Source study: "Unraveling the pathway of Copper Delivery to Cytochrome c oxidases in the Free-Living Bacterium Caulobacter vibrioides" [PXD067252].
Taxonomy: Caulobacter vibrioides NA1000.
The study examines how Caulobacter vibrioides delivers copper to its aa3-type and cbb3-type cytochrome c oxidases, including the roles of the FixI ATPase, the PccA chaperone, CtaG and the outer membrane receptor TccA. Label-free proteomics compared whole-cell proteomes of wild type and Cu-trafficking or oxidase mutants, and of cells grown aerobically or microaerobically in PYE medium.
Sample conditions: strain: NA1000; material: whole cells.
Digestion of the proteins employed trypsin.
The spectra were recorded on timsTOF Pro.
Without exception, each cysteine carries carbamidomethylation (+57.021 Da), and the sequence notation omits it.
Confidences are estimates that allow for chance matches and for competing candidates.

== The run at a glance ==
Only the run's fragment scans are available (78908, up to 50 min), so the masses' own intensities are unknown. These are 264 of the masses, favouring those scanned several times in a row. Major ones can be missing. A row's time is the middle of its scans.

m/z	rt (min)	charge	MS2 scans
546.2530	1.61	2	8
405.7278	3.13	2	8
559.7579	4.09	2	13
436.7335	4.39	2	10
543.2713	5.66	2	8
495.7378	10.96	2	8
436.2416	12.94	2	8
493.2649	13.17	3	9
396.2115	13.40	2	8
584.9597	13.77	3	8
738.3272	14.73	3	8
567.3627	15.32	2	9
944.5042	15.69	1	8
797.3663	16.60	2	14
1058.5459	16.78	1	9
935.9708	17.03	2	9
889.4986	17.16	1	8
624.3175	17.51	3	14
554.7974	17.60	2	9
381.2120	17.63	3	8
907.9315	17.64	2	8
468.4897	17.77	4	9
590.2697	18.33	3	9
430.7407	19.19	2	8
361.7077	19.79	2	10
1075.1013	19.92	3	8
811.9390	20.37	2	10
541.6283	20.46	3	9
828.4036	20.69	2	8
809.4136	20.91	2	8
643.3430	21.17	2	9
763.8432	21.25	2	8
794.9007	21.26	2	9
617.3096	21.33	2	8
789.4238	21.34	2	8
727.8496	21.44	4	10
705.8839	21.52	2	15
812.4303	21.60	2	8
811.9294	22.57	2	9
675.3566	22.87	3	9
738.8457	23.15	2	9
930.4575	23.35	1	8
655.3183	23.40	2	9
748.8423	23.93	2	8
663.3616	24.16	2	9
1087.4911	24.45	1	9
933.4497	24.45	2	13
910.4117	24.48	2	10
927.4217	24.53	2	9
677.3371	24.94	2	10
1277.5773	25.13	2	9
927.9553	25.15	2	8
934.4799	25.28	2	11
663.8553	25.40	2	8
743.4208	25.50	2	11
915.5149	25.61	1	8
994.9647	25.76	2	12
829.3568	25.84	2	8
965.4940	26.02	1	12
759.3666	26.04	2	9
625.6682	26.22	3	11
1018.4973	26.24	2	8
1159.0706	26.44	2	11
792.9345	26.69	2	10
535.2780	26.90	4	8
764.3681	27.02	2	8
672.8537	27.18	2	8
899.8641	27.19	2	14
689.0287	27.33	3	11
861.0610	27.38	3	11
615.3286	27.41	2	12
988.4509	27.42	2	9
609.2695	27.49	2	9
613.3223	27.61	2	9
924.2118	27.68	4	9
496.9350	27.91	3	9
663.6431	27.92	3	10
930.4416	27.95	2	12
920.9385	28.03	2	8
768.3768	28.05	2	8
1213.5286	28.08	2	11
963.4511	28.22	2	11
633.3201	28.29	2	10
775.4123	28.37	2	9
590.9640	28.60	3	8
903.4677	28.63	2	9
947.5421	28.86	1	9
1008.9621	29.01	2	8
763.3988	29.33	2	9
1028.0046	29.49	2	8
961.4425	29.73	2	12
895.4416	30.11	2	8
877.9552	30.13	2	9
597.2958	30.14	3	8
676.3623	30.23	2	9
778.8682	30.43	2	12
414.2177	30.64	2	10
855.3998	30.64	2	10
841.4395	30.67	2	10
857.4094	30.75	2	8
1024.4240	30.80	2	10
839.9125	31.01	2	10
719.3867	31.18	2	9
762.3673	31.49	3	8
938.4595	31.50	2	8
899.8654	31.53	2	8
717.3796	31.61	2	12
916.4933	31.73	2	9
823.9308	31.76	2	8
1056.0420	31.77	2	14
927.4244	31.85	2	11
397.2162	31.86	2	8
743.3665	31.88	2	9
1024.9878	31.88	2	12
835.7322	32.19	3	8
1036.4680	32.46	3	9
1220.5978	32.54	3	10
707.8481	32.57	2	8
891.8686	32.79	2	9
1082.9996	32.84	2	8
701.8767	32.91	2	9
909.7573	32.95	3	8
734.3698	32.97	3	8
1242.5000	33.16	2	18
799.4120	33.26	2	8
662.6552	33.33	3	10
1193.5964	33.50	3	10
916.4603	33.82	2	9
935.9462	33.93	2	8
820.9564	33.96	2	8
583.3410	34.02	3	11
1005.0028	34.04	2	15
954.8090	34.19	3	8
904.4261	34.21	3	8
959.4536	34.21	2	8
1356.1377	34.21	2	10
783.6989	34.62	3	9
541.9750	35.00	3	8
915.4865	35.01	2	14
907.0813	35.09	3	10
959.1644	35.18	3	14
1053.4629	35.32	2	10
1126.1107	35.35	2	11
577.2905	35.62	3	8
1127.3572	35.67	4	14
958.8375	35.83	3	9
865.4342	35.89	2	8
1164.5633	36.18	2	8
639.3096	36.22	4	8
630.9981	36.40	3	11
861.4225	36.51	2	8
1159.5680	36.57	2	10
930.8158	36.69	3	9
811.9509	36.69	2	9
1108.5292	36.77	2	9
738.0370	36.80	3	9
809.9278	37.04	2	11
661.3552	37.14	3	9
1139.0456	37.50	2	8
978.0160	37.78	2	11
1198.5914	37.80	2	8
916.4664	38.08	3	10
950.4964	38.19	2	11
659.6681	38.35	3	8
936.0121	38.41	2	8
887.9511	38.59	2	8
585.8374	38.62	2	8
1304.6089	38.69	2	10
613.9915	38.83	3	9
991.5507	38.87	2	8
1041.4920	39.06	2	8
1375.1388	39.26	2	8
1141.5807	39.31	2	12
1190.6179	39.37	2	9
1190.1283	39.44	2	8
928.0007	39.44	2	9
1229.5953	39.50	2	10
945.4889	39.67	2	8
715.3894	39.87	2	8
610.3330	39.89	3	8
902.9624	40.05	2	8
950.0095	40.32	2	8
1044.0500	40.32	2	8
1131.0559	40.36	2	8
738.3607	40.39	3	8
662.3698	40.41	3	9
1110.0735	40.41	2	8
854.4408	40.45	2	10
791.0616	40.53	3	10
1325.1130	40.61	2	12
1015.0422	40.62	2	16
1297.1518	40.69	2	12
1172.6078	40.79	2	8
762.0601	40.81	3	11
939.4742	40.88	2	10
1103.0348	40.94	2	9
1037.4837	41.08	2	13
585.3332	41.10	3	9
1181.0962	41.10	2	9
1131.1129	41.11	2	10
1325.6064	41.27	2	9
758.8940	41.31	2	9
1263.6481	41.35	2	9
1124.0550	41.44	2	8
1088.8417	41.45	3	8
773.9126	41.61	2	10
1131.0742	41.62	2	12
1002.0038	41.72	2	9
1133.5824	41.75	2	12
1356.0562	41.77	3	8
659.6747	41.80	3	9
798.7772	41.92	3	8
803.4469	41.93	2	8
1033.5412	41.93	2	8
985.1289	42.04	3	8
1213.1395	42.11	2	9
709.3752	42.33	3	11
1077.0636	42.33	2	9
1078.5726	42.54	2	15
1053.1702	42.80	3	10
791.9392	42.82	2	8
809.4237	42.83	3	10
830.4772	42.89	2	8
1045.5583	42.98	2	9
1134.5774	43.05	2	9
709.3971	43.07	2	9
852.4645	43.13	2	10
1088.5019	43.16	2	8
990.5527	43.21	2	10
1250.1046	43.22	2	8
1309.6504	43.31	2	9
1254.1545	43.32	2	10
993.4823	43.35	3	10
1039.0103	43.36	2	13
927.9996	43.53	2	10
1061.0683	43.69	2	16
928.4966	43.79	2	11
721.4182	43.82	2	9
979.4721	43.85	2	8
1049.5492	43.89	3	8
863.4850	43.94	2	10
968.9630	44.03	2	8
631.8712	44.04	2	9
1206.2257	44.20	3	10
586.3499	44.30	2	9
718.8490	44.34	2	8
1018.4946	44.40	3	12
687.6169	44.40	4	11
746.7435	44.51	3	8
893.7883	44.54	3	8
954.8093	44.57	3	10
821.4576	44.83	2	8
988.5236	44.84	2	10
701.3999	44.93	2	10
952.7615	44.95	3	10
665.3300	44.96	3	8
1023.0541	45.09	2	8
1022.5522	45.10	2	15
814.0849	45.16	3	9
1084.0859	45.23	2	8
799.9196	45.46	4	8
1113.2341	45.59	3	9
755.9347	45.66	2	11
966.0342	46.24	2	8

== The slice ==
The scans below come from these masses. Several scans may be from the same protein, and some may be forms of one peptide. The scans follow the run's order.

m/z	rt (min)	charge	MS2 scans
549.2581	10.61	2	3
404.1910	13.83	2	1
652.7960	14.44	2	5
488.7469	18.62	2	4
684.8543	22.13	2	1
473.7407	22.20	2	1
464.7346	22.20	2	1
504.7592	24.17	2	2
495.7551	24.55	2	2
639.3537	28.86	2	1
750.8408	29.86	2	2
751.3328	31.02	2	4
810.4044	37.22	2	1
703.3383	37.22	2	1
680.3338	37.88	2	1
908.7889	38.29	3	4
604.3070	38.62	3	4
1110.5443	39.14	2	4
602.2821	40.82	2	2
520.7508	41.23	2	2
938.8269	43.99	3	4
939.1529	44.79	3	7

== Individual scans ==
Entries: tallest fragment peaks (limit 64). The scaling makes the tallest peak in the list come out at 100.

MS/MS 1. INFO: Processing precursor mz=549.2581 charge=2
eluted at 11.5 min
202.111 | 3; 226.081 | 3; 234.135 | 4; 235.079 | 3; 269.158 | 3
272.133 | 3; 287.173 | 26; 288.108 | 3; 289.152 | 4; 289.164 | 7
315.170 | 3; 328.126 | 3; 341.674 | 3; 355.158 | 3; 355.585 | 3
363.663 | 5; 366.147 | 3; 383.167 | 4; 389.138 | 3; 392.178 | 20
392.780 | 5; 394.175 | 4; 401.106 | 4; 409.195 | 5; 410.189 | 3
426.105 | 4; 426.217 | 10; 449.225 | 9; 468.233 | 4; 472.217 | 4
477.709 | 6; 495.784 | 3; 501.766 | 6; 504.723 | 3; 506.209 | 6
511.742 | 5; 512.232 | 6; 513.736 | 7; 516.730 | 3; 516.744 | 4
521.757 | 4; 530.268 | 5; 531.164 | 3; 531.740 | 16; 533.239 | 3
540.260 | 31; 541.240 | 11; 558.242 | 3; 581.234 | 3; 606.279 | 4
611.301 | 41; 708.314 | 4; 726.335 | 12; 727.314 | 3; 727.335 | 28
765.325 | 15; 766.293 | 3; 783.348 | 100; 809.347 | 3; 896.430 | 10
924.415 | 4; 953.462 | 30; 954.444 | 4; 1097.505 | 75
Possible identities:
1) GSGIGN[Deamidated]ANHNR: high, 99%
Source protein: TonB dependent receptor (CCNA_03615, A0A0H3CDK2)
Interpreted peaks: 783.35 [y7] | 1097.51 [prec] | 611.30 [y5] | 540.26 [y4] | 953.46 [y9] | 287.17 [a4] | 392.18 [y7^2+] | 726.34 [y6] | 426.22 [y3] | 896.43 [y8] | 289.16 [y2] | 512.23 [y10-NH3^2+] | 409.20 [y3-NH3] | 511.74 [y10-H2O^2+] | 363.66 [y6^2+] | 355.16 [y6-NH3^2+] | 272.13 [y2-NH3] | 558.24 [b7] | 315.17 [b4] | 809.35 [b9]

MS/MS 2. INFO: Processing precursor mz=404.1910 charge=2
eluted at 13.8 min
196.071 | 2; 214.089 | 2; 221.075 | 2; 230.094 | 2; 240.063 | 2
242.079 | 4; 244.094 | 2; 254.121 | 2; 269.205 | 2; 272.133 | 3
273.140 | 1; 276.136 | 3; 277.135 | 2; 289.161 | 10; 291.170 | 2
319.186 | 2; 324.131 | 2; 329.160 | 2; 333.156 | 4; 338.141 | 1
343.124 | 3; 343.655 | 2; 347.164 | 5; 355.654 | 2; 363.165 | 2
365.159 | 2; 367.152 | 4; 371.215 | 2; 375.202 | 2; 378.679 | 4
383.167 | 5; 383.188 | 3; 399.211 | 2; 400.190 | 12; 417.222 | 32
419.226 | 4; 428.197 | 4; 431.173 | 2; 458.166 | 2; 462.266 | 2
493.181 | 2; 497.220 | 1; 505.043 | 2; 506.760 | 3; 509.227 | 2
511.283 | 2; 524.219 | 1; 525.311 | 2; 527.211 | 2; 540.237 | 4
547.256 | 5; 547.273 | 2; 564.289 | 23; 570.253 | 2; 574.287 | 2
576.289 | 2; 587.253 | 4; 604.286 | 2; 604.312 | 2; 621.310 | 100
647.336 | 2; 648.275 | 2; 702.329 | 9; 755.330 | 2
Possible identities:
1) DAGFQNR: high, 99%
Source protein: TonB dependent receptor (CCNA_03615, A0A0H3CDK2)
Interpreted peaks: 621.31 [y5] | 417.22 [y3] | 564.29 [y4] | 400.19 [y3-NH3] | 289.16 [y2] | 547.26 [y4-NH3] | 333.16 [int(GFQ)] | 272.13 [y2-NH3] | 276.14 [int(FQ)] | 604.29 [y5-NH3] | 399.21 [y3-H2O] | 244.09 [b3]

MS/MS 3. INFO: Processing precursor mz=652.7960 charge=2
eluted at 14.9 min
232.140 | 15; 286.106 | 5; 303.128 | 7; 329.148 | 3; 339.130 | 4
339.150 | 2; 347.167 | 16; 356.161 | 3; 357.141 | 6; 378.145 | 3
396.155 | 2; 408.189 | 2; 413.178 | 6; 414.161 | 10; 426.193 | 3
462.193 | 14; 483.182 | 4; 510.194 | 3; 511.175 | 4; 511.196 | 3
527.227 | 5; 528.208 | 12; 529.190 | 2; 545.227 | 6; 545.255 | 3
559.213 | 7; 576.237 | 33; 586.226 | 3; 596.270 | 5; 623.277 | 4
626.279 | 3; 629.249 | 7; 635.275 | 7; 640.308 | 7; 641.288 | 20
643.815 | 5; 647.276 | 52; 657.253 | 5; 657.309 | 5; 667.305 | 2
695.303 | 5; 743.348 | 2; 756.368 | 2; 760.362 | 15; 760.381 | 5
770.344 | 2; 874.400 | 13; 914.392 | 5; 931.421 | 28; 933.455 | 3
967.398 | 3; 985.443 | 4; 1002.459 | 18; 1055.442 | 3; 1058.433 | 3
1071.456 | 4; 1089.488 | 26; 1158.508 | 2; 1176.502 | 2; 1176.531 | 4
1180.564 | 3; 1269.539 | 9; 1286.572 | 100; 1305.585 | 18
Possible identities:
1) QSSAGNLANDN[Deamidated]GR: high, 99%
Source protein: TonB dependent receptor (CCNA_03615, A0A0H3CDK2)
Interpreted peaks: 647.28 [y6] | 576.24 [y5] | 931.42 [y9] | 1089.49 [y11] | 641.29 [b7-NH3] | 1002.46 [y10] | 347.17 [y3] | 232.14 [y2] | 760.36 [y7] | 462.19 [y4] | 874.40 [y8] | 528.21 [b6-NH3] | 414.16 [b5-NH3] | 559.21 [y5-NH3] | 640.31 [b7-H2O] | 303.13 [b3] | 357.14 [b4-NH3] | 413.18 [b5-H2O] | 545.23 [b6] | 527.23 [b6-H2O] | 914.39 [y9-NH3] | 286.11 [b3-NH3] | 1176.53 [y12] | 985.44 [y10-NH3] | 545.26 [y11^2+] | 356.16 [b4-H2O] | 1055.44 [b11-H2O] | 1158.51 [y12-H2O]

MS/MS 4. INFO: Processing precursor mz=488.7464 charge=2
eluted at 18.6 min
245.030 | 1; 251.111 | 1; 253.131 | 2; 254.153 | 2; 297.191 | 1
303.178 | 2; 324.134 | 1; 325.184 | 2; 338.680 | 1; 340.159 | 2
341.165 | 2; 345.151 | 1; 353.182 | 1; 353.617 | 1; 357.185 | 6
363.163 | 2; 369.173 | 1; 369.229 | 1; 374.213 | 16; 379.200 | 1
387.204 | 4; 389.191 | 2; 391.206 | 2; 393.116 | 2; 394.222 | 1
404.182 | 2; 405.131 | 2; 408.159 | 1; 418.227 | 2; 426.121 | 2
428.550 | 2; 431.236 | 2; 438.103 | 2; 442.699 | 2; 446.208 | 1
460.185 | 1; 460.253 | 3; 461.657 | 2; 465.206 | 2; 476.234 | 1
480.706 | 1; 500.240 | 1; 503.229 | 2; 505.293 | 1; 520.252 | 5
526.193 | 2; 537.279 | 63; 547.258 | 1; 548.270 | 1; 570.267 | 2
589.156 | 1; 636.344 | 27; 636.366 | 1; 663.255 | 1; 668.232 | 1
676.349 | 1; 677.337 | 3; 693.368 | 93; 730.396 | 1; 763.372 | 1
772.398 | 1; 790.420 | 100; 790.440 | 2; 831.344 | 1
Possible identities:
1) DAPGVYAQR: high, 99%
Source protein: TonB dependent receptor (CCNA_03615, A0A0H3CDK2)
Interpreted peaks: 790.42 [y7] | 693.37 [y6] | 537.28 [y4] | 636.34 [y5] | 374.21 [y3] | 357.19 [y3-NH3] | 520.25 [y4-NH3] | 387.20 [y7-NH3^2+] | 325.18 [int(APGV)] | 303.18 [y2] | 431.24 [y8^2+]

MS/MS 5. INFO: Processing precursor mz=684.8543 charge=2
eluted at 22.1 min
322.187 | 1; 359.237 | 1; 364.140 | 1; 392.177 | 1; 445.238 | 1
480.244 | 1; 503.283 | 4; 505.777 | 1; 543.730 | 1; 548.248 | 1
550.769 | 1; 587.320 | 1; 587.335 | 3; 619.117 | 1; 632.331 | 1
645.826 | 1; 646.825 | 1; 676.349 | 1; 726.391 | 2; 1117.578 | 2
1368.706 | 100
Possible identities:
1) YAEVYRGGNALR: fairly high, 90%
Source protein: TonB dependent receptor (CCNA_03615, A0A0H3CDK2)
Interpreted peaks: 1368.71 [prec] | 503.28 [y9^2+] | 1117.58 [y10-NH3] | 726.39 [y7-NH3] | 445.24 [y8-NH3^2+] | 359.24 [y3] | 587.32 [y6] | 676.35 [prec-NH3^2+]

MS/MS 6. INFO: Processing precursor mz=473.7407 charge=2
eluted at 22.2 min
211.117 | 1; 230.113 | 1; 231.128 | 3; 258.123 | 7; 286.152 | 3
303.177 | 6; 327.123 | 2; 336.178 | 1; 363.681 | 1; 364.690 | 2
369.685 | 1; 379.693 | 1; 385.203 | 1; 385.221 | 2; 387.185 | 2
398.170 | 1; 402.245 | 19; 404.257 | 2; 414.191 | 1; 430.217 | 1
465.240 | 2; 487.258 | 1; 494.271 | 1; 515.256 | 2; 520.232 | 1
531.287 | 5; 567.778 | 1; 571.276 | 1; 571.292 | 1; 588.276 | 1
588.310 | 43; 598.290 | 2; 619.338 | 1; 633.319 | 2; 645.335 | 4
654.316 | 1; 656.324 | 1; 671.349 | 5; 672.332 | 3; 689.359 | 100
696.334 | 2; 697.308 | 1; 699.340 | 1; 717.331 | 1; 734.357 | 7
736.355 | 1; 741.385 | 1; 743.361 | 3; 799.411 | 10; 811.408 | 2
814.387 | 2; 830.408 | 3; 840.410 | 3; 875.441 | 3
Possible identities:
1) AWTGEVGAR: high, 99%
Source protein: TonB dependent receptor (CCNA_03615, A0A0H3CDK2)
Interpreted peaks: 689.36 [y7] | 588.31 [y6] | 402.25 [y4] | 258.12 [b2] | 303.18 [y3] | 671.35 [y7-H2O] | 531.29 [y5] | 672.33 [y7-NH3] | 875.44 [y8] | 286.15 [y3-NH3] | 385.22 [y4-NH3] | 387.19 [int(TGEV)] | 336.18 [y7-H2O^2+] | 571.28 [y6-NH3]

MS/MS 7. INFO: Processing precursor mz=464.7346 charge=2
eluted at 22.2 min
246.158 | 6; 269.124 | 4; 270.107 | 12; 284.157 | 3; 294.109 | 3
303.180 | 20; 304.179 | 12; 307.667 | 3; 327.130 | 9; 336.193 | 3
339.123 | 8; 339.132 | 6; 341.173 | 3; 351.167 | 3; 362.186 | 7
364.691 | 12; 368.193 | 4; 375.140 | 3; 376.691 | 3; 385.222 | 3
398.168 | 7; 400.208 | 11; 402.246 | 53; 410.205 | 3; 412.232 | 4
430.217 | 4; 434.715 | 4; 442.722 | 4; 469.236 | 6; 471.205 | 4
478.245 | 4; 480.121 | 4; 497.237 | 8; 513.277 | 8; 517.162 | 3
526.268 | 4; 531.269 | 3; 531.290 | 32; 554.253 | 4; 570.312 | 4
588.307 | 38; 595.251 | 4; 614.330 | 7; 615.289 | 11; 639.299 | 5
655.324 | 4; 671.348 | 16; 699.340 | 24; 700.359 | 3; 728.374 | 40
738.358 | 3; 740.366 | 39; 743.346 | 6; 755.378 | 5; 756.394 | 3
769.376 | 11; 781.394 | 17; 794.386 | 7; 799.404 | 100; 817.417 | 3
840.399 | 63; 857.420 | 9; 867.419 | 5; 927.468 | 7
Relative to scan 6, the neutral mass is about 18.01 Da lighter. Recurring here: scan 6's y3, y4, y5 and y6. Shifted by that mass: that scan's y7 to 671.35, y8 to 857.42.
Possible identities:
1) AWT[Dehydrated]GEVGAR: fairly high, 90%
Source protein: TonB dependent receptor (CCNA_03615, A0A0H3CDK2)
Interpreted peaks: 840.40 [y8-NH3] | 402.25 [y4] | 588.31 [y6] | 531.29 [y5] | 303.18 [y3] | 671.35 [y7] | 270.11 [int(T[Dehydrated]GE)] | 857.42 [y8] | 513.28 [y5-H2O] | 246.16 [y2] | 385.22 [y4-NH3]

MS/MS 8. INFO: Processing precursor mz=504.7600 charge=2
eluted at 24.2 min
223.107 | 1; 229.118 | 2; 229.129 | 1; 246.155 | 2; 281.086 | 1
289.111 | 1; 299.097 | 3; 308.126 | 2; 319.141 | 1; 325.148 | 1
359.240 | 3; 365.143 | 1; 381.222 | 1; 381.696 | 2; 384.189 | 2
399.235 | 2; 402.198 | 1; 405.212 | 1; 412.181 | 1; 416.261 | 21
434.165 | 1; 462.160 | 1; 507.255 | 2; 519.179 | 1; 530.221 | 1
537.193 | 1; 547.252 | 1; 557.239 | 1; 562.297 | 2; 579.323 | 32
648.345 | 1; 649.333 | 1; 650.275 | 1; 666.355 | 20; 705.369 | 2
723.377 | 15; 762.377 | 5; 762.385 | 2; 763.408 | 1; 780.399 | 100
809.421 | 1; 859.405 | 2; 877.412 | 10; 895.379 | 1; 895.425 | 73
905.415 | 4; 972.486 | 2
Possible identities:
1) LDGGSYGLAR: low, 50%
2) IDGGSYGLAR: low, 50%
Mass alone cannot separate the I and L versions.
Source protein: TonB dependent receptor (CCNA_03615, A0A0H3CDK2)
Interpreted peaks for the leading candidate: 780.40 [y8] | 895.43 [y9] | 579.32 [y5] | 416.26 [y4] | 666.36 [y6] | 723.38 [y7] | 877.41 [y9-H2O] | 359.24 [y3] | 246.16 [y2] | 562.30 [y5-NH3] | 705.37 [y7-H2O] | 399.24 [y4-NH3] | 229.12 [b2] | 308.13 [int(GSY)] | 381.70 [y8-H2O^2+] | 762.39 [y8-H2O] | 405.21 [int(YGLA)] | 649.33 [y6-NH3] | 412.18 [b5-H2O] | 648.35 [y6-H2O] | 365.14 [int(GGSY)] | 650.28 [b7] | 229.13 [y2-NH3] | 325.15 [b4-H2O]

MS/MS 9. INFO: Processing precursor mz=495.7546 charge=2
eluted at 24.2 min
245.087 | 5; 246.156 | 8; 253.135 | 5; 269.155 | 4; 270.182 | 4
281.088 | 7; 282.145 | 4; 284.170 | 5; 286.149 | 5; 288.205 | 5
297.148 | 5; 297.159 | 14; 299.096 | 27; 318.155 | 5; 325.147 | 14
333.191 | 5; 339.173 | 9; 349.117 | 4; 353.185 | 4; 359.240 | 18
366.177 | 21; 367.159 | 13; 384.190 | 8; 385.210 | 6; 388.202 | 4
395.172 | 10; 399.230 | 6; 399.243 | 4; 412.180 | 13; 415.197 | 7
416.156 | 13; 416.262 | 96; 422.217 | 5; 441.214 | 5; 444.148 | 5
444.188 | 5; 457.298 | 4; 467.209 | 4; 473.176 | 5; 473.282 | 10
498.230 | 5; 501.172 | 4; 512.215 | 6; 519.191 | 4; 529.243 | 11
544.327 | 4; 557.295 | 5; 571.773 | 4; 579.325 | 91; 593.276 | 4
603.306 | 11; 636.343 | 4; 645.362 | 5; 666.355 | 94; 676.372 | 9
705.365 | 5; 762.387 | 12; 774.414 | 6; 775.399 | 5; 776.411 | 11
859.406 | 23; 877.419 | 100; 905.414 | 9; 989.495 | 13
Possible identities:
1) LD[Dehydrated]GGSYGLAR: very low, 25%
2) LDGGS[Dehydrated]YGLAR: very low, 15%
3) IDGGS[Dehydrated]YGLAR: very low, 15%
4) something else: low, 45%
Source protein: TonB dependent receptor (CCNA_03615, A0A0H3CDK2), if the peptide is right
Interpreted peaks for the leading candidate: 877.42 [y9] | 416.26 [y4] | 666.36 [y6] | 579.33 [y5] | 299.10 [int(D[Dehydrated]GGS)] | 859.41 [y9-H2O] | 359.24 [y3] | 325.15 [b4] | 412.18 [b5] | 762.39 [y8-H2O] | 246.16 [y2] | 384.19 [a5] | 399.23 [y4-NH3] | 705.37 [y7-H2O] | 353.19 [y7-H2O^2+]

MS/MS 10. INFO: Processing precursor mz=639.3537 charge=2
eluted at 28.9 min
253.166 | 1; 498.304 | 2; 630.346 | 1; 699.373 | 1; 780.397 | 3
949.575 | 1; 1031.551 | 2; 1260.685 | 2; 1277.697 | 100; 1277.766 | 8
Possible identities:
1) IRLDGGSYGLAR: very low, 30%
2) IRIDGGSYGLAR: very low, 30%
3) something else: low, 40%
Mass alone cannot separate the I and L versions.
Source protein: TonB dependent receptor (CCNA_03615, A0A0H3CDK2), if the peptide is right
Interpreted peaks for the leading candidate: 1277.70 [prec] | 780.40 [y8] | 498.30 [b4] | 630.35 [prec-H2O^2+] | 253.17 [b2-NH3] | 699.37 [b7]

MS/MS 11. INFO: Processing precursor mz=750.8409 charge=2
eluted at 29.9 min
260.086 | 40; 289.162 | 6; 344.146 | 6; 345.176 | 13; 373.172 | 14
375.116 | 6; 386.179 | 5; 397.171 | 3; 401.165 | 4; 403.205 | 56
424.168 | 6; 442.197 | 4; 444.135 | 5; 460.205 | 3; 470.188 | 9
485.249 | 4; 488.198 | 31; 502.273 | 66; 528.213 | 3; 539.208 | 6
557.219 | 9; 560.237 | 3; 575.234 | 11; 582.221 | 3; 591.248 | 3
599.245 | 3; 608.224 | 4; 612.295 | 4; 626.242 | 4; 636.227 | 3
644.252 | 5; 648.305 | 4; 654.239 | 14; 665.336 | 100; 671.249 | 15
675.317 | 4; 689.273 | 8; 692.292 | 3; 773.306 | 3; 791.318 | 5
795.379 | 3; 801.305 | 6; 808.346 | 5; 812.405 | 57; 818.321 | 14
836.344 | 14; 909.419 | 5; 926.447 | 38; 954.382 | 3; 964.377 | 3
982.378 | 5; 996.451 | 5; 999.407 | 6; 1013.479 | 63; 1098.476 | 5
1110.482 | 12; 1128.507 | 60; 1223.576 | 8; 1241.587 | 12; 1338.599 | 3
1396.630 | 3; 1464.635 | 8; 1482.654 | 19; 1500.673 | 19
Possible identities:
1) SGDLDSNFYVNNR: high, 99%
Source protein: TonB dependent receptor (CCNA_03615, A0A0H3CDK2)
Interpreted peaks: 665.34 [y5] | 502.27 [y4] | 1013.48 [y8] | 1128.51 [y9] | 812.41 [y6] | 403.21 [y3] | 260.09 [b3] | 926.45 [y7] | 488.20 [b5] | 1500.67 [prec] | 836.34 [b8] | 373.17 [b4] | 345.18 [a4] | 1241.59 [y10] | 575.23 [b6] | 557.22 [b6-H2O] | 470.19 [b5-H2O] | 1223.58 [y10-H2O] | 689.27 [b7] | 999.41 [b9] | 289.16 [y2] | 344.15 [int(DLD)] | 808.35 [a8] | 1098.48 [b10] | 386.18 [y3-NH3] | 996.45 [y8-NH3] | 909.42 [y7-NH3] | 982.38 [b9-NH3] | 401.17 [int(GDLD)] | 485.25 [y4-NH3] | 648.31 [y5-NH3] | 612.30 [y10-H2O^2+] | 795.38 [y6-NH3] | 460.21 [a5] | 1338.60 [y11-H2O]

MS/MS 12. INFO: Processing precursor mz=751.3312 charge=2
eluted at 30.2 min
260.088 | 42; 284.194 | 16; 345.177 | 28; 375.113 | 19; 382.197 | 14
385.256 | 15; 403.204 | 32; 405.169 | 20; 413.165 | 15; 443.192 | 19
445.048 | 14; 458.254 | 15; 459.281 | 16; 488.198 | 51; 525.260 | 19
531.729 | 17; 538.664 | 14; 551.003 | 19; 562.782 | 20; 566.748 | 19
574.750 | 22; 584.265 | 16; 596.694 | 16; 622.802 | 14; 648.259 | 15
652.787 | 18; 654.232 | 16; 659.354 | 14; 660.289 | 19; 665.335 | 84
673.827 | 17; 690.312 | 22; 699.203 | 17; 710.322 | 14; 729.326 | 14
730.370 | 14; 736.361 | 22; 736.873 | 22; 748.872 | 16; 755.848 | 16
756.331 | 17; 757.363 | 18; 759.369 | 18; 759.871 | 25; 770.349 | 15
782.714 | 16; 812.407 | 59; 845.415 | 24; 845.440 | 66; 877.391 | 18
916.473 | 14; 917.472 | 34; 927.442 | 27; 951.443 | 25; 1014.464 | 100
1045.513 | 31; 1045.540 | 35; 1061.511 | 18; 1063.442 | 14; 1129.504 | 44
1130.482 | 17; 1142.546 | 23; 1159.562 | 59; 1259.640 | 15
Relative to scan 11, the neutral mass is about 0.98 Da heavier. Shared peaks include scan 11's b3, b5, y3, y5 and y6. Shifted by that mass: that scan's y7 to 927.44, y8 to 1014.46, y9 to 1129.50.
Possible identities:
1) SGDLDSN[Deamidated]FYVNNR: high, 99%
Source protein: TonB dependent receptor (CCNA_03615, A0A0H3CDK2)
Interpreted peaks: 1014.46 [y8] | 665.34 [y5] | 812.41 [y6] | 488.20 [b5] | 1129.50 [y9] | 260.09 [b3] | 403.20 [y3] | 927.44 [y7]

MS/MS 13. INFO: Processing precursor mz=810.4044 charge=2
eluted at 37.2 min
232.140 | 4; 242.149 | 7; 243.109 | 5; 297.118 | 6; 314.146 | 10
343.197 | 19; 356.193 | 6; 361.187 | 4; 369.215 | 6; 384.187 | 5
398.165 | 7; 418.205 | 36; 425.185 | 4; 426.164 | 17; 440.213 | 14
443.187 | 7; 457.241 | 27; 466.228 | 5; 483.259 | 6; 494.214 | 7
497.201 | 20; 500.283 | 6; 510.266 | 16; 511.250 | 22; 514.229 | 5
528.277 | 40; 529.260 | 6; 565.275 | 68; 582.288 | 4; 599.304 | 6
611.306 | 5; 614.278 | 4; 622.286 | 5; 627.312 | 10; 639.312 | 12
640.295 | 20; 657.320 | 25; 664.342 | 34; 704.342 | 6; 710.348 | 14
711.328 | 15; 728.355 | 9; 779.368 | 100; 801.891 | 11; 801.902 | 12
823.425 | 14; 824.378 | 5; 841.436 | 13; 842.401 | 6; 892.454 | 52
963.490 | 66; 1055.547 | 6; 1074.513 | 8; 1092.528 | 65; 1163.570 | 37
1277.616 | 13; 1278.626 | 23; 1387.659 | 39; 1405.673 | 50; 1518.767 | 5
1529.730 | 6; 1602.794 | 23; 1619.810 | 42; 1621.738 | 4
Possible identities:
1) TLQNAEAIDVFGEGR: high, 99%
Source protein: TonB dependent receptor (CCNA_03615, A0A0H3CDK2)
Interpreted peaks: 779.37 [y7] | 565.28 [y5] | 963.49 [y9] | 1092.53 [y10] | 892.45 [y8] | 1405.67 [y13] | 1619.81 [prec] | 528.28 [b5] | 1387.66 [y13-H2O] | 1163.57 [y11] | 418.21 [y4] | 664.34 [y6] | 457.24 [b4] | 657.32 [b6] | 511.25 [b5-NH3] | 640.30 [b6-NH3] | 343.20 [b3] | 510.27 [b5-H2O] | 711.33 [b7-NH3] | 710.35 [b7-H2O] | 823.43 [b8-H2O] | 440.21 [b4-NH3] | 841.44 [b8] | 1277.62 [y12] | 639.31 [y12^2+] | 801.89 [prec-NH3^2+] | 314.15 [int(QNA)] | 728.36 [b7] | 1074.51 [y10-H2O] | 443.19 [int(QNAE)] | 242.15 [int(LQ)] | 1055.55 [b10] | 500.28 [a5] | 356.19 [int(LQN)] | 1518.77 [y14] | 243.11 [int(QN)] | 232.14 [y2] | 361.19 [y3] | 582.29 [y11^2+]

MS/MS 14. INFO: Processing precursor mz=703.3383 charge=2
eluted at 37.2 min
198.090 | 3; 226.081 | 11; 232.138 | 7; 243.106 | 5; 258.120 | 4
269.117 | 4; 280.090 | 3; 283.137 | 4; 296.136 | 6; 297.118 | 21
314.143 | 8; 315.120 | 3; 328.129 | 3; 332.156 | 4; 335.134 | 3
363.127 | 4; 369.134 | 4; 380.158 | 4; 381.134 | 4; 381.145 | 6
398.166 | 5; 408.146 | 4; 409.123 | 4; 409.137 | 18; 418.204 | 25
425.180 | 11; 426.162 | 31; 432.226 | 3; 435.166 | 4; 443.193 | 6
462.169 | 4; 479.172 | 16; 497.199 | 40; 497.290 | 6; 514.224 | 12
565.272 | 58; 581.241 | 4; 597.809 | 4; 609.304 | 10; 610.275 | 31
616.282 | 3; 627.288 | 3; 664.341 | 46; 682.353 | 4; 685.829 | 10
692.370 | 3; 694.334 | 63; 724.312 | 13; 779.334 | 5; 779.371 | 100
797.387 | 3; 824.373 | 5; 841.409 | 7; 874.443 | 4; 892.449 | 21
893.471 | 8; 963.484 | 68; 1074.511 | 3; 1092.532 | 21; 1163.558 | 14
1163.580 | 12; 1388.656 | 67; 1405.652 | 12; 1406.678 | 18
Compared with scan 13, this peptide measures about 214.13 Da lighter. Recurring here: that scan's y4, y5, y6, y7, y8, y9, y10 and y11. Moved by the same mass: that scan's b4 to 243.11 (b2 here), b5 to 314.14 (b3 here), b6 to 443.19 (b4 here), b7 to 514.22 (b5 here), b10 to 841.41 (b8 here).
Possible identities:
1) QNAEAIDVFGEGR: high, 99%
Source protein: TonB dependent receptor (CCNA_03615, A0A0H3CDK2)
Interpreted peaks: 779.37 [y7] | 963.48 [y9] | 694.33 [prec-H2O^2+] | 565.27 [y5] | 664.34 [y6] | 497.20 [b5-NH3] | 426.16 [b4-NH3] | 610.28 [b6-NH3] | 418.20 [y4] | 892.45 [y8] | 1092.53 [y10] | 297.12 [b3-NH3] | 724.31 [b7-H2O] | 1163.58 [y11] | 514.22 [b5] | 425.18 [b4-H2O] | 226.08 [b2-NH3] | 609.30 [b6-H2O] | 314.14 [b3] | 841.41 [b8] | 232.14 [y2] | 296.14 [b3-H2O] | 443.19 [b4] | 243.11 [b2] | 824.37 [b8-NH3] | 874.44 [y8-H2O] | 1074.51 [y10-H2O]

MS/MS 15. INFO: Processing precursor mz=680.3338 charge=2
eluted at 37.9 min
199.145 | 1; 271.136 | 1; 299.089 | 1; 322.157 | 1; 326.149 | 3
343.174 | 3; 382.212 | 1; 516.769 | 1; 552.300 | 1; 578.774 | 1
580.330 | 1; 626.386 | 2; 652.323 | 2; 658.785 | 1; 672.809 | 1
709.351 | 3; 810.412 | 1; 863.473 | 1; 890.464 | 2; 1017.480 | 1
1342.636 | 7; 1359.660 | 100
Possible identities:
1) RADAFFGAWYR: low, 60%
2) something else: low, 40%
Source protein: TonB dependent receptor (CCNA_03615, A0A0H3CDK2), if the peptide is right
Interpreted peaks: 1359.66 [prec] | 326.15 [b3-NH3] | 343.17 [b3] | 652.32 [y5] | 1017.48 [y8]

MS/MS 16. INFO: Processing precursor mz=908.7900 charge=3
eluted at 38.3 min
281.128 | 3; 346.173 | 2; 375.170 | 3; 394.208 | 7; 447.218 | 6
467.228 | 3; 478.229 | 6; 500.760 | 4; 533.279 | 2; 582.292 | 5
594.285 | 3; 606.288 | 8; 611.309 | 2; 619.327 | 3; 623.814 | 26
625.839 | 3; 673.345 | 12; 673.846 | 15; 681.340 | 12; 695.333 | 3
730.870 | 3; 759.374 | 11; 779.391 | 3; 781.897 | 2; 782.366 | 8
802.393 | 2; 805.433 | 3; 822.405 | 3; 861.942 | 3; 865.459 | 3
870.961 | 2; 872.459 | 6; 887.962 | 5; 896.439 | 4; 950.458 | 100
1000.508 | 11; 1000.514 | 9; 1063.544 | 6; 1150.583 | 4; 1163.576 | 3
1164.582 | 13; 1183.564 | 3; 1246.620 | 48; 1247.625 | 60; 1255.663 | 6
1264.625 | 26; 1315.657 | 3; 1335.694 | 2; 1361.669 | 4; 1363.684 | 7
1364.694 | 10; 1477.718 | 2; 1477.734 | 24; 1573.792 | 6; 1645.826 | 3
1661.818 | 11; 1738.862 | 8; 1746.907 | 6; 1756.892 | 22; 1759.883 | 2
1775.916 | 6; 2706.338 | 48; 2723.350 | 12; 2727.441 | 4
Possible identities:
1) AELKGEMLQYTVNPSIPASTFNADK: high, 99%
Source protein: TonB dependent receptor (CCNA_03615, A0A0H3CDK2)
Interpreted peaks: 950.46 [y9] | 1247.63 [y12] | 1246.62 [b11-H2O] | 623.81 [b11-H2O^2+] | 1264.63 [b11] | 1477.73 [b13] | 1756.89 [b16-H2O] | 673.85 [b12-NH3^2+] | 681.34 [y13^2+] | 673.35 [b12-H2O^2+] | 759.37 [b7] | 1661.82 [b15] | 1364.69 [b12 M+1] | 1000.51 [b9] | 782.37 [y7] | 1363.68 [b12] | 872.46 [b8] | 1063.54 [y10] | 478.23 [int(YTVN)] | 447.22 [y4] | 582.29 [b10^2+] | 887.96 [b16^2+] | 1361.67 [y13] | 500.76 [b9^2+] | 1150.58 [y11] | 1163.58 [b10] | 779.39 [b14-NH3^2+] | 695.33 [y6] | 822.41 [b15-H2O^2+] | 594.29 [y5] | 730.87 [y14^2+] | 1335.69 [a12] | 611.31 [b6-NH3]

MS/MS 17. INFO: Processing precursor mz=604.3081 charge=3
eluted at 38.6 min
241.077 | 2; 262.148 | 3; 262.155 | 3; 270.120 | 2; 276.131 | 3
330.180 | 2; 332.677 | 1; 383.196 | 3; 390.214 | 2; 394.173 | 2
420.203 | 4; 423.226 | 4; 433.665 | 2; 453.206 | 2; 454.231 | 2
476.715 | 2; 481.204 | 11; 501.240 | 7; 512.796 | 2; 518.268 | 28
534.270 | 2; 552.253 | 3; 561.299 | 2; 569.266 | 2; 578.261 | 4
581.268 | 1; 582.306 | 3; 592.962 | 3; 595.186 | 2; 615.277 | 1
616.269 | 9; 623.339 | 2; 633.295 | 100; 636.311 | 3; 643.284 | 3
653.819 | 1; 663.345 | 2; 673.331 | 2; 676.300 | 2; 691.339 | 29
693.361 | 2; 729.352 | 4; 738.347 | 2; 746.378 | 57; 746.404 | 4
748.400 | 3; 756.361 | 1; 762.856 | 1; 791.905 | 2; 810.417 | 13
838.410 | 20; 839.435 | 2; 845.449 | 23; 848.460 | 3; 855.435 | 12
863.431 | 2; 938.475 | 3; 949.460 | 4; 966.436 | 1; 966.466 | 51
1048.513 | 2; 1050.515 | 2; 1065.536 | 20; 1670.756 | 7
Possible identities:
1) DLDHPIFQVIDQQSR: high, 99%
Source protein: TonB dependent receptor (CCNA_03615, A0A0H3CDK2)
Interpreted peaks: 633.30 [y5] | 746.38 [y6] | 966.47 [b8] | 691.34 [b6] | 518.27 [y4] | 845.45 [y7] | 1065.54 [b9] | 838.41 [b7] | 810.42 [a7] | 481.20 [b4] | 616.27 [y5-NH3] | 501.24 [y4-NH3] | 423.23 [y7^2+] | 729.35 [y6-NH3] | 578.26 [b5] | 938.48 [a8] | 262.15 [y2] | 453.21 [a4] | 663.35 [a6] | 791.91 [y13^2+] | 839.44 [y14-H2O^2+] | 1048.51 [b9-NH3] | 390.21 [y3] | 673.33 [b6-H2O] | 615.28 [y5-H2O]

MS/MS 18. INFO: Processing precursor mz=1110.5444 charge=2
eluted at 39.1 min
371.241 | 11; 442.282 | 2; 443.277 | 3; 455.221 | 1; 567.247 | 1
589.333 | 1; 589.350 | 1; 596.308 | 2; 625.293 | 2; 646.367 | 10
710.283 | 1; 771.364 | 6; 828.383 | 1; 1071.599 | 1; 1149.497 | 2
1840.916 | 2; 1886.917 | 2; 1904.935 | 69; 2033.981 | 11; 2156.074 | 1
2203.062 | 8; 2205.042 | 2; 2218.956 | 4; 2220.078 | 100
Possible identities:
1) SVEPPNFGSM[Oxidation]SPTNIGFAPVR: fairly high, 90%
Source protein: TonB dependent receptor (CCNA_03615, A0A0H3CDK2)
Interpreted peaks: 2220.08 [prec] | 1904.94 [y18] | 371.24 [y3] | 2033.98 [y19] | 646.37 [y6] | 771.36 [b7] | 442.28 [y4] | 1149.50 [b11] | 1886.92 [y18-H2O] | 1071.60 [y10] | 589.35 [y5] | 828.38 [b8]

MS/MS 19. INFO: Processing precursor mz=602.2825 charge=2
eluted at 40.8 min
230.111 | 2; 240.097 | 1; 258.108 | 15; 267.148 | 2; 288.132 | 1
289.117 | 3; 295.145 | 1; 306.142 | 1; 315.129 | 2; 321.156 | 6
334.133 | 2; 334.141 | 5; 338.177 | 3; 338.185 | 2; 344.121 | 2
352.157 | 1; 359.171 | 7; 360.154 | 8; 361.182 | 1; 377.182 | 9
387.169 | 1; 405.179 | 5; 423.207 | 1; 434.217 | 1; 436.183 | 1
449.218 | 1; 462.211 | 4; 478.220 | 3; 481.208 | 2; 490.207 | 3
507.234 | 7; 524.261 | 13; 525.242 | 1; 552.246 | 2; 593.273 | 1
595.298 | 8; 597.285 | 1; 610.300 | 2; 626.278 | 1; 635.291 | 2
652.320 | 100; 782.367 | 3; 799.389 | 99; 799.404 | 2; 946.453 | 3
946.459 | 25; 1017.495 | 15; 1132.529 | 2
Possible identities:
1) ADAFFGAWYR: high, 99%
Source protein: TonB dependent receptor (CCNA_03615, A0A0H3CDK2)
Interpreted peaks: 652.32 [y5] | 799.39 [y6] | 946.46 [y7] | 1017.50 [y8] | 258.11 [b3] | 524.26 [y3] | 377.18 [a4] | 595.30 [y4] | 507.23 [y3-NH3] | 321.16 [y2-NH3] | 405.18 [b4] | 334.14 [int(DAF)] | 462.21 [int(FGAW)] | 782.37 [y6-NH3] | 338.19 [y2] | 1132.53 [y9] | 552.25 [b5] | 230.11 [a3] | 635.29 [y5-NH3] | 267.15 [int(FF-CO)] | 481.21 [int(DAFF)] | 295.15 [int(FF)] | 240.10 [b3-H2O] | 593.27 [prec-H2O^2+] | 387.17 [b4-H2O]

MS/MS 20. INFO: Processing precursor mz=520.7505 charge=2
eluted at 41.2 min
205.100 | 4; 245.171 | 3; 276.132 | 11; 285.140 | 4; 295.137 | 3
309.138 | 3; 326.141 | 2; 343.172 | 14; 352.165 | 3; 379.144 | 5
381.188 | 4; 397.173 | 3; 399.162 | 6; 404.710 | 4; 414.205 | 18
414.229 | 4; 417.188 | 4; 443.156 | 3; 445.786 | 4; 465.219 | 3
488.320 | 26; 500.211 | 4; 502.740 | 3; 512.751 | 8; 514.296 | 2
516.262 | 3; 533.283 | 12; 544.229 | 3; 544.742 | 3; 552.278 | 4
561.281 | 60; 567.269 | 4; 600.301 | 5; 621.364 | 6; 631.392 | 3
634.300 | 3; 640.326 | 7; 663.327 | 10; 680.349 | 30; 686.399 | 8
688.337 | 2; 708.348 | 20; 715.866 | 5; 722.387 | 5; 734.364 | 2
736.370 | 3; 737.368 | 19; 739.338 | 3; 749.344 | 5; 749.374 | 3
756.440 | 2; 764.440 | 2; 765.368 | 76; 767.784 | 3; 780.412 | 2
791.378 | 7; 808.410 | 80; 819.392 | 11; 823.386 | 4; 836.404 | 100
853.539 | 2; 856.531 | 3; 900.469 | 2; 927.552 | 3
Possible identities:
1) RADAFFGAW: high, 99%
Source protein: TonB dependent receptor (CCNA_03615, A0A0H3CDK2)
Interpreted peaks: 836.40 [b8] | 808.41 [a8] | 765.37 [b7] | 561.28 [b5] | 680.35 [a6] | 708.35 [b6] | 737.37 [a7] | 414.21 [b4] | 343.17 [b3] | 533.28 [a5] | 819.39 [b8-NH3] | 276.13 [y2] | 205.10 [y1] | 352.17 [int(FFG)] | 326.14 [b3-NH3]

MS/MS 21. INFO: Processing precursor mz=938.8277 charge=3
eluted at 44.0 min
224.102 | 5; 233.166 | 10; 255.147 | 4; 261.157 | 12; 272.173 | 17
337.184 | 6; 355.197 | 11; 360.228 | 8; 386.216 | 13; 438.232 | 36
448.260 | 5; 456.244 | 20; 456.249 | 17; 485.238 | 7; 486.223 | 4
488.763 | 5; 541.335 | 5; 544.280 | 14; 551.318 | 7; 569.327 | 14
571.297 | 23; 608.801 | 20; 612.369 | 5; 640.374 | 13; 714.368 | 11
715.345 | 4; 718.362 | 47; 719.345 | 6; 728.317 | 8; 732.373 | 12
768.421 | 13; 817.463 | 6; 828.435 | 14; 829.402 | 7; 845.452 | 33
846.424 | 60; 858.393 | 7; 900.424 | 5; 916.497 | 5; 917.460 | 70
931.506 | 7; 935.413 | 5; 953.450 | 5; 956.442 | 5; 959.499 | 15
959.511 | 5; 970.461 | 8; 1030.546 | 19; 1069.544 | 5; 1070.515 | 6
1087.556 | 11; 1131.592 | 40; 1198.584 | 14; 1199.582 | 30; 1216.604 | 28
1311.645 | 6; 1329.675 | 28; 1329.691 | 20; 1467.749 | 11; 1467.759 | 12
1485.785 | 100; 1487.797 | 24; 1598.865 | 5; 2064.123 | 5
Possible identities:
1) FIVNGSNINQEIPGSLTLAQFNANPR: high, 99%
Source protein: TonB dependent receptor (CCNA_03615, A0A0H3CDK2)
Interpreted peaks: 1485.79 [y14] | 917.46 [y8] | 846.42 [y7] | 718.36 [y6] | 1131.59 [y10] | 845.45 [b8] | 1199.58 [b11-NH3] | 1329.68 [b12] | 1216.60 [b11] | 571.30 [y5] | 1030.55 [y9] | 456.25 [int(PGSLT)] | 272.17 [y2] | 959.50 [b9] | 569.33 [int(PGSLTL)] | 1198.58 [b11-H2O] | 828.44 [b8-NH3] | 386.22 [y3] | 732.37 [b7] | 261.16 [b2] | 1467.76 [y14-H2O] | 1087.56 [b10] | 355.20 [int(IPGS)] | 714.37 [b7-H2O] | 233.17 [a2] | 360.23 [b3] | 485.24 [int(INQE)] | 829.40 [y7-NH3] | 931.51 [a9] | 817.46 [a8] | 900.42 [y8-NH3] | 1598.87 [y15] | 1069.54 [b10-H2O] | 715.35 [b7-NH3] | 255.15 [y2-NH3]

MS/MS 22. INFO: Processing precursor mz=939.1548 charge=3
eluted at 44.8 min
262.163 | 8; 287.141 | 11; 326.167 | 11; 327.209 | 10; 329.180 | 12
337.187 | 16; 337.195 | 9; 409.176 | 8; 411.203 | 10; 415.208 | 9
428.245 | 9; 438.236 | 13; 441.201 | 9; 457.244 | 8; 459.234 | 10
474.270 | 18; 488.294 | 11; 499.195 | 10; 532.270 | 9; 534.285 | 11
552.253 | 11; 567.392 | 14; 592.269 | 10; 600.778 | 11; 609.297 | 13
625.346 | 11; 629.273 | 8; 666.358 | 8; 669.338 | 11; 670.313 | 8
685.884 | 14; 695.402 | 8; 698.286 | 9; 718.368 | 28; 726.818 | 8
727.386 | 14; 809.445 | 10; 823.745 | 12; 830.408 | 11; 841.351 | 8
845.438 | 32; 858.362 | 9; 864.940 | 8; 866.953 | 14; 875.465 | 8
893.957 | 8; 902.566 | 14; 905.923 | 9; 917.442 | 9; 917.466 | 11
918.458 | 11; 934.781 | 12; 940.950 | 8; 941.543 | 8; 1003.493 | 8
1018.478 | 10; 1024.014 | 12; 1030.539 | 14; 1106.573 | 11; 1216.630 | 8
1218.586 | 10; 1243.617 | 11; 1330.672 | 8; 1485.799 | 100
Possible identities:
1) FIVNGSNIN[Deamidated]QEIPGSLTLAQFNANPR: very low, 35%
2) FIVN[Deamidated]GSNINQEIPGSLTLAQFNANPR: very low, 20%
3) FIVNGSNINQ[Deamidated]EIPGSLTLAQFNANPR: very low, 15%
4) FIVNGSN[Deamidated]INQEIPGSLTLAQFNANPR: very low, 10%
5) something else: very low, 20%
The peaks do not settle the modification site.
Source protein: TonB dependent receptor (CCNA_03615, A0A0H3CDK2), if the peptide is right
Interpreted peaks for the leading candidate: 1485.80 [y14] | 845.44 [b8] | 718.37 [y6] | 474.27 [b4] | 1030.54 [y9] | 917.47 [y8] | 459.23 [y8^2+] | 415.21 [y7-NH3^2+] | 1330.67 [b12] | 457.24 [y4] | 666.36 [y12^2+]

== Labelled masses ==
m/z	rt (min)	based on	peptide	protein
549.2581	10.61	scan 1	GSGIGN[Deamidated]ANHNR	TonB dependent receptor (A0A0H3CDK2)
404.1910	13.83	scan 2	DAGFQNR	TonB dependent receptor (A0A0H3CDK2)
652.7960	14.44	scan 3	QSSAGNLANDN[Deamidated]GR	TonB dependent receptor (A0A0H3CDK2)
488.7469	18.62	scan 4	DAPGVYAQR	TonB dependent receptor (A0A0H3CDK2)
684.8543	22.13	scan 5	YAEVYRGGNALR	TonB dependent receptor (A0A0H3CDK2)
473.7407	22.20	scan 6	AWTGEVGAR	TonB dependent receptor (A0A0H3CDK2)
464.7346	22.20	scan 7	AWT[Dehydrated]GEVGAR	TonB dependent receptor (A0A0H3CDK2)
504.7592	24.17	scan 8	LDGGSYGLAR (I or L uncertain)	TonB dependent receptor (A0A0H3CDK2)
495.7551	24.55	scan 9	LD[Dehydrated]GGSYGLAR (only a guess)	TonB dependent receptor (A0A0H3CDK2), if the peptide is right
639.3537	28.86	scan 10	IRLDGGSYGLAR (only a guess)	TonB dependent receptor (A0A0H3CDK2), if the peptide is right
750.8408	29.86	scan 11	SGDLDSNFYVNNR	TonB dependent receptor (A0A0H3CDK2)
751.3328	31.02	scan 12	SGDLDSN[Deamidated]FYVNNR	TonB dependent receptor (A0A0H3CDK2)
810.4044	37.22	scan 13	TLQNAEAIDVFGEGR	TonB dependent receptor (A0A0H3CDK2)
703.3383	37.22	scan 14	QNAEAIDVFGEGR	TonB dependent receptor (A0A0H3CDK2)
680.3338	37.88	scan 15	RADAFFGAWYR (uncertain)	TonB dependent receptor (A0A0H3CDK2), if the peptide is right
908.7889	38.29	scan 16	AELKGEMLQYTVNPSIPASTFNADK	TonB dependent receptor (A0A0H3CDK2)
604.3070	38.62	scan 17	DLDHPIFQVIDQQSR	TonB dependent receptor (A0A0H3CDK2)
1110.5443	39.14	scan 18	SVEPPNFGSM[Oxidation]SPTNIGFAPVR	TonB dependent receptor (A0A0H3CDK2)
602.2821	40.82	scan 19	ADAFFGAWYR	TonB dependent receptor (A0A0H3CDK2)
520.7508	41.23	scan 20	RADAFFGAW	TonB dependent receptor (A0A0H3CDK2)
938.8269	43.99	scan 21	FIVNGSNINQEIPGSLTLAQFNANPR	TonB dependent receptor (A0A0H3CDK2)
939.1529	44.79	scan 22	FIVNGSNIN[Deamidated]QEIPGSLTLAQFNANPR (only a guess)	TonB dependent receptor (A0A0H3CDK2), if the peptide is right

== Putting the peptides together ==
- Scans 1, 2, 3, 4, 5, 6, 7, 8, 11, 12, 13, 14, 16, 17, 18, 19, 20 and 21: 16 peptides of TonB dependent receptor (CCNA_03615, A0A0H3CDK2). These scans cover residues 88-96, 108-118, 148-159, 178-184, 187-196, 249-287, 318-332, 350-373, 383-397, 465-485, 489-497 and 512-536 of its 686 residues. Scans 9, 10, 15 and 22 may belong here too.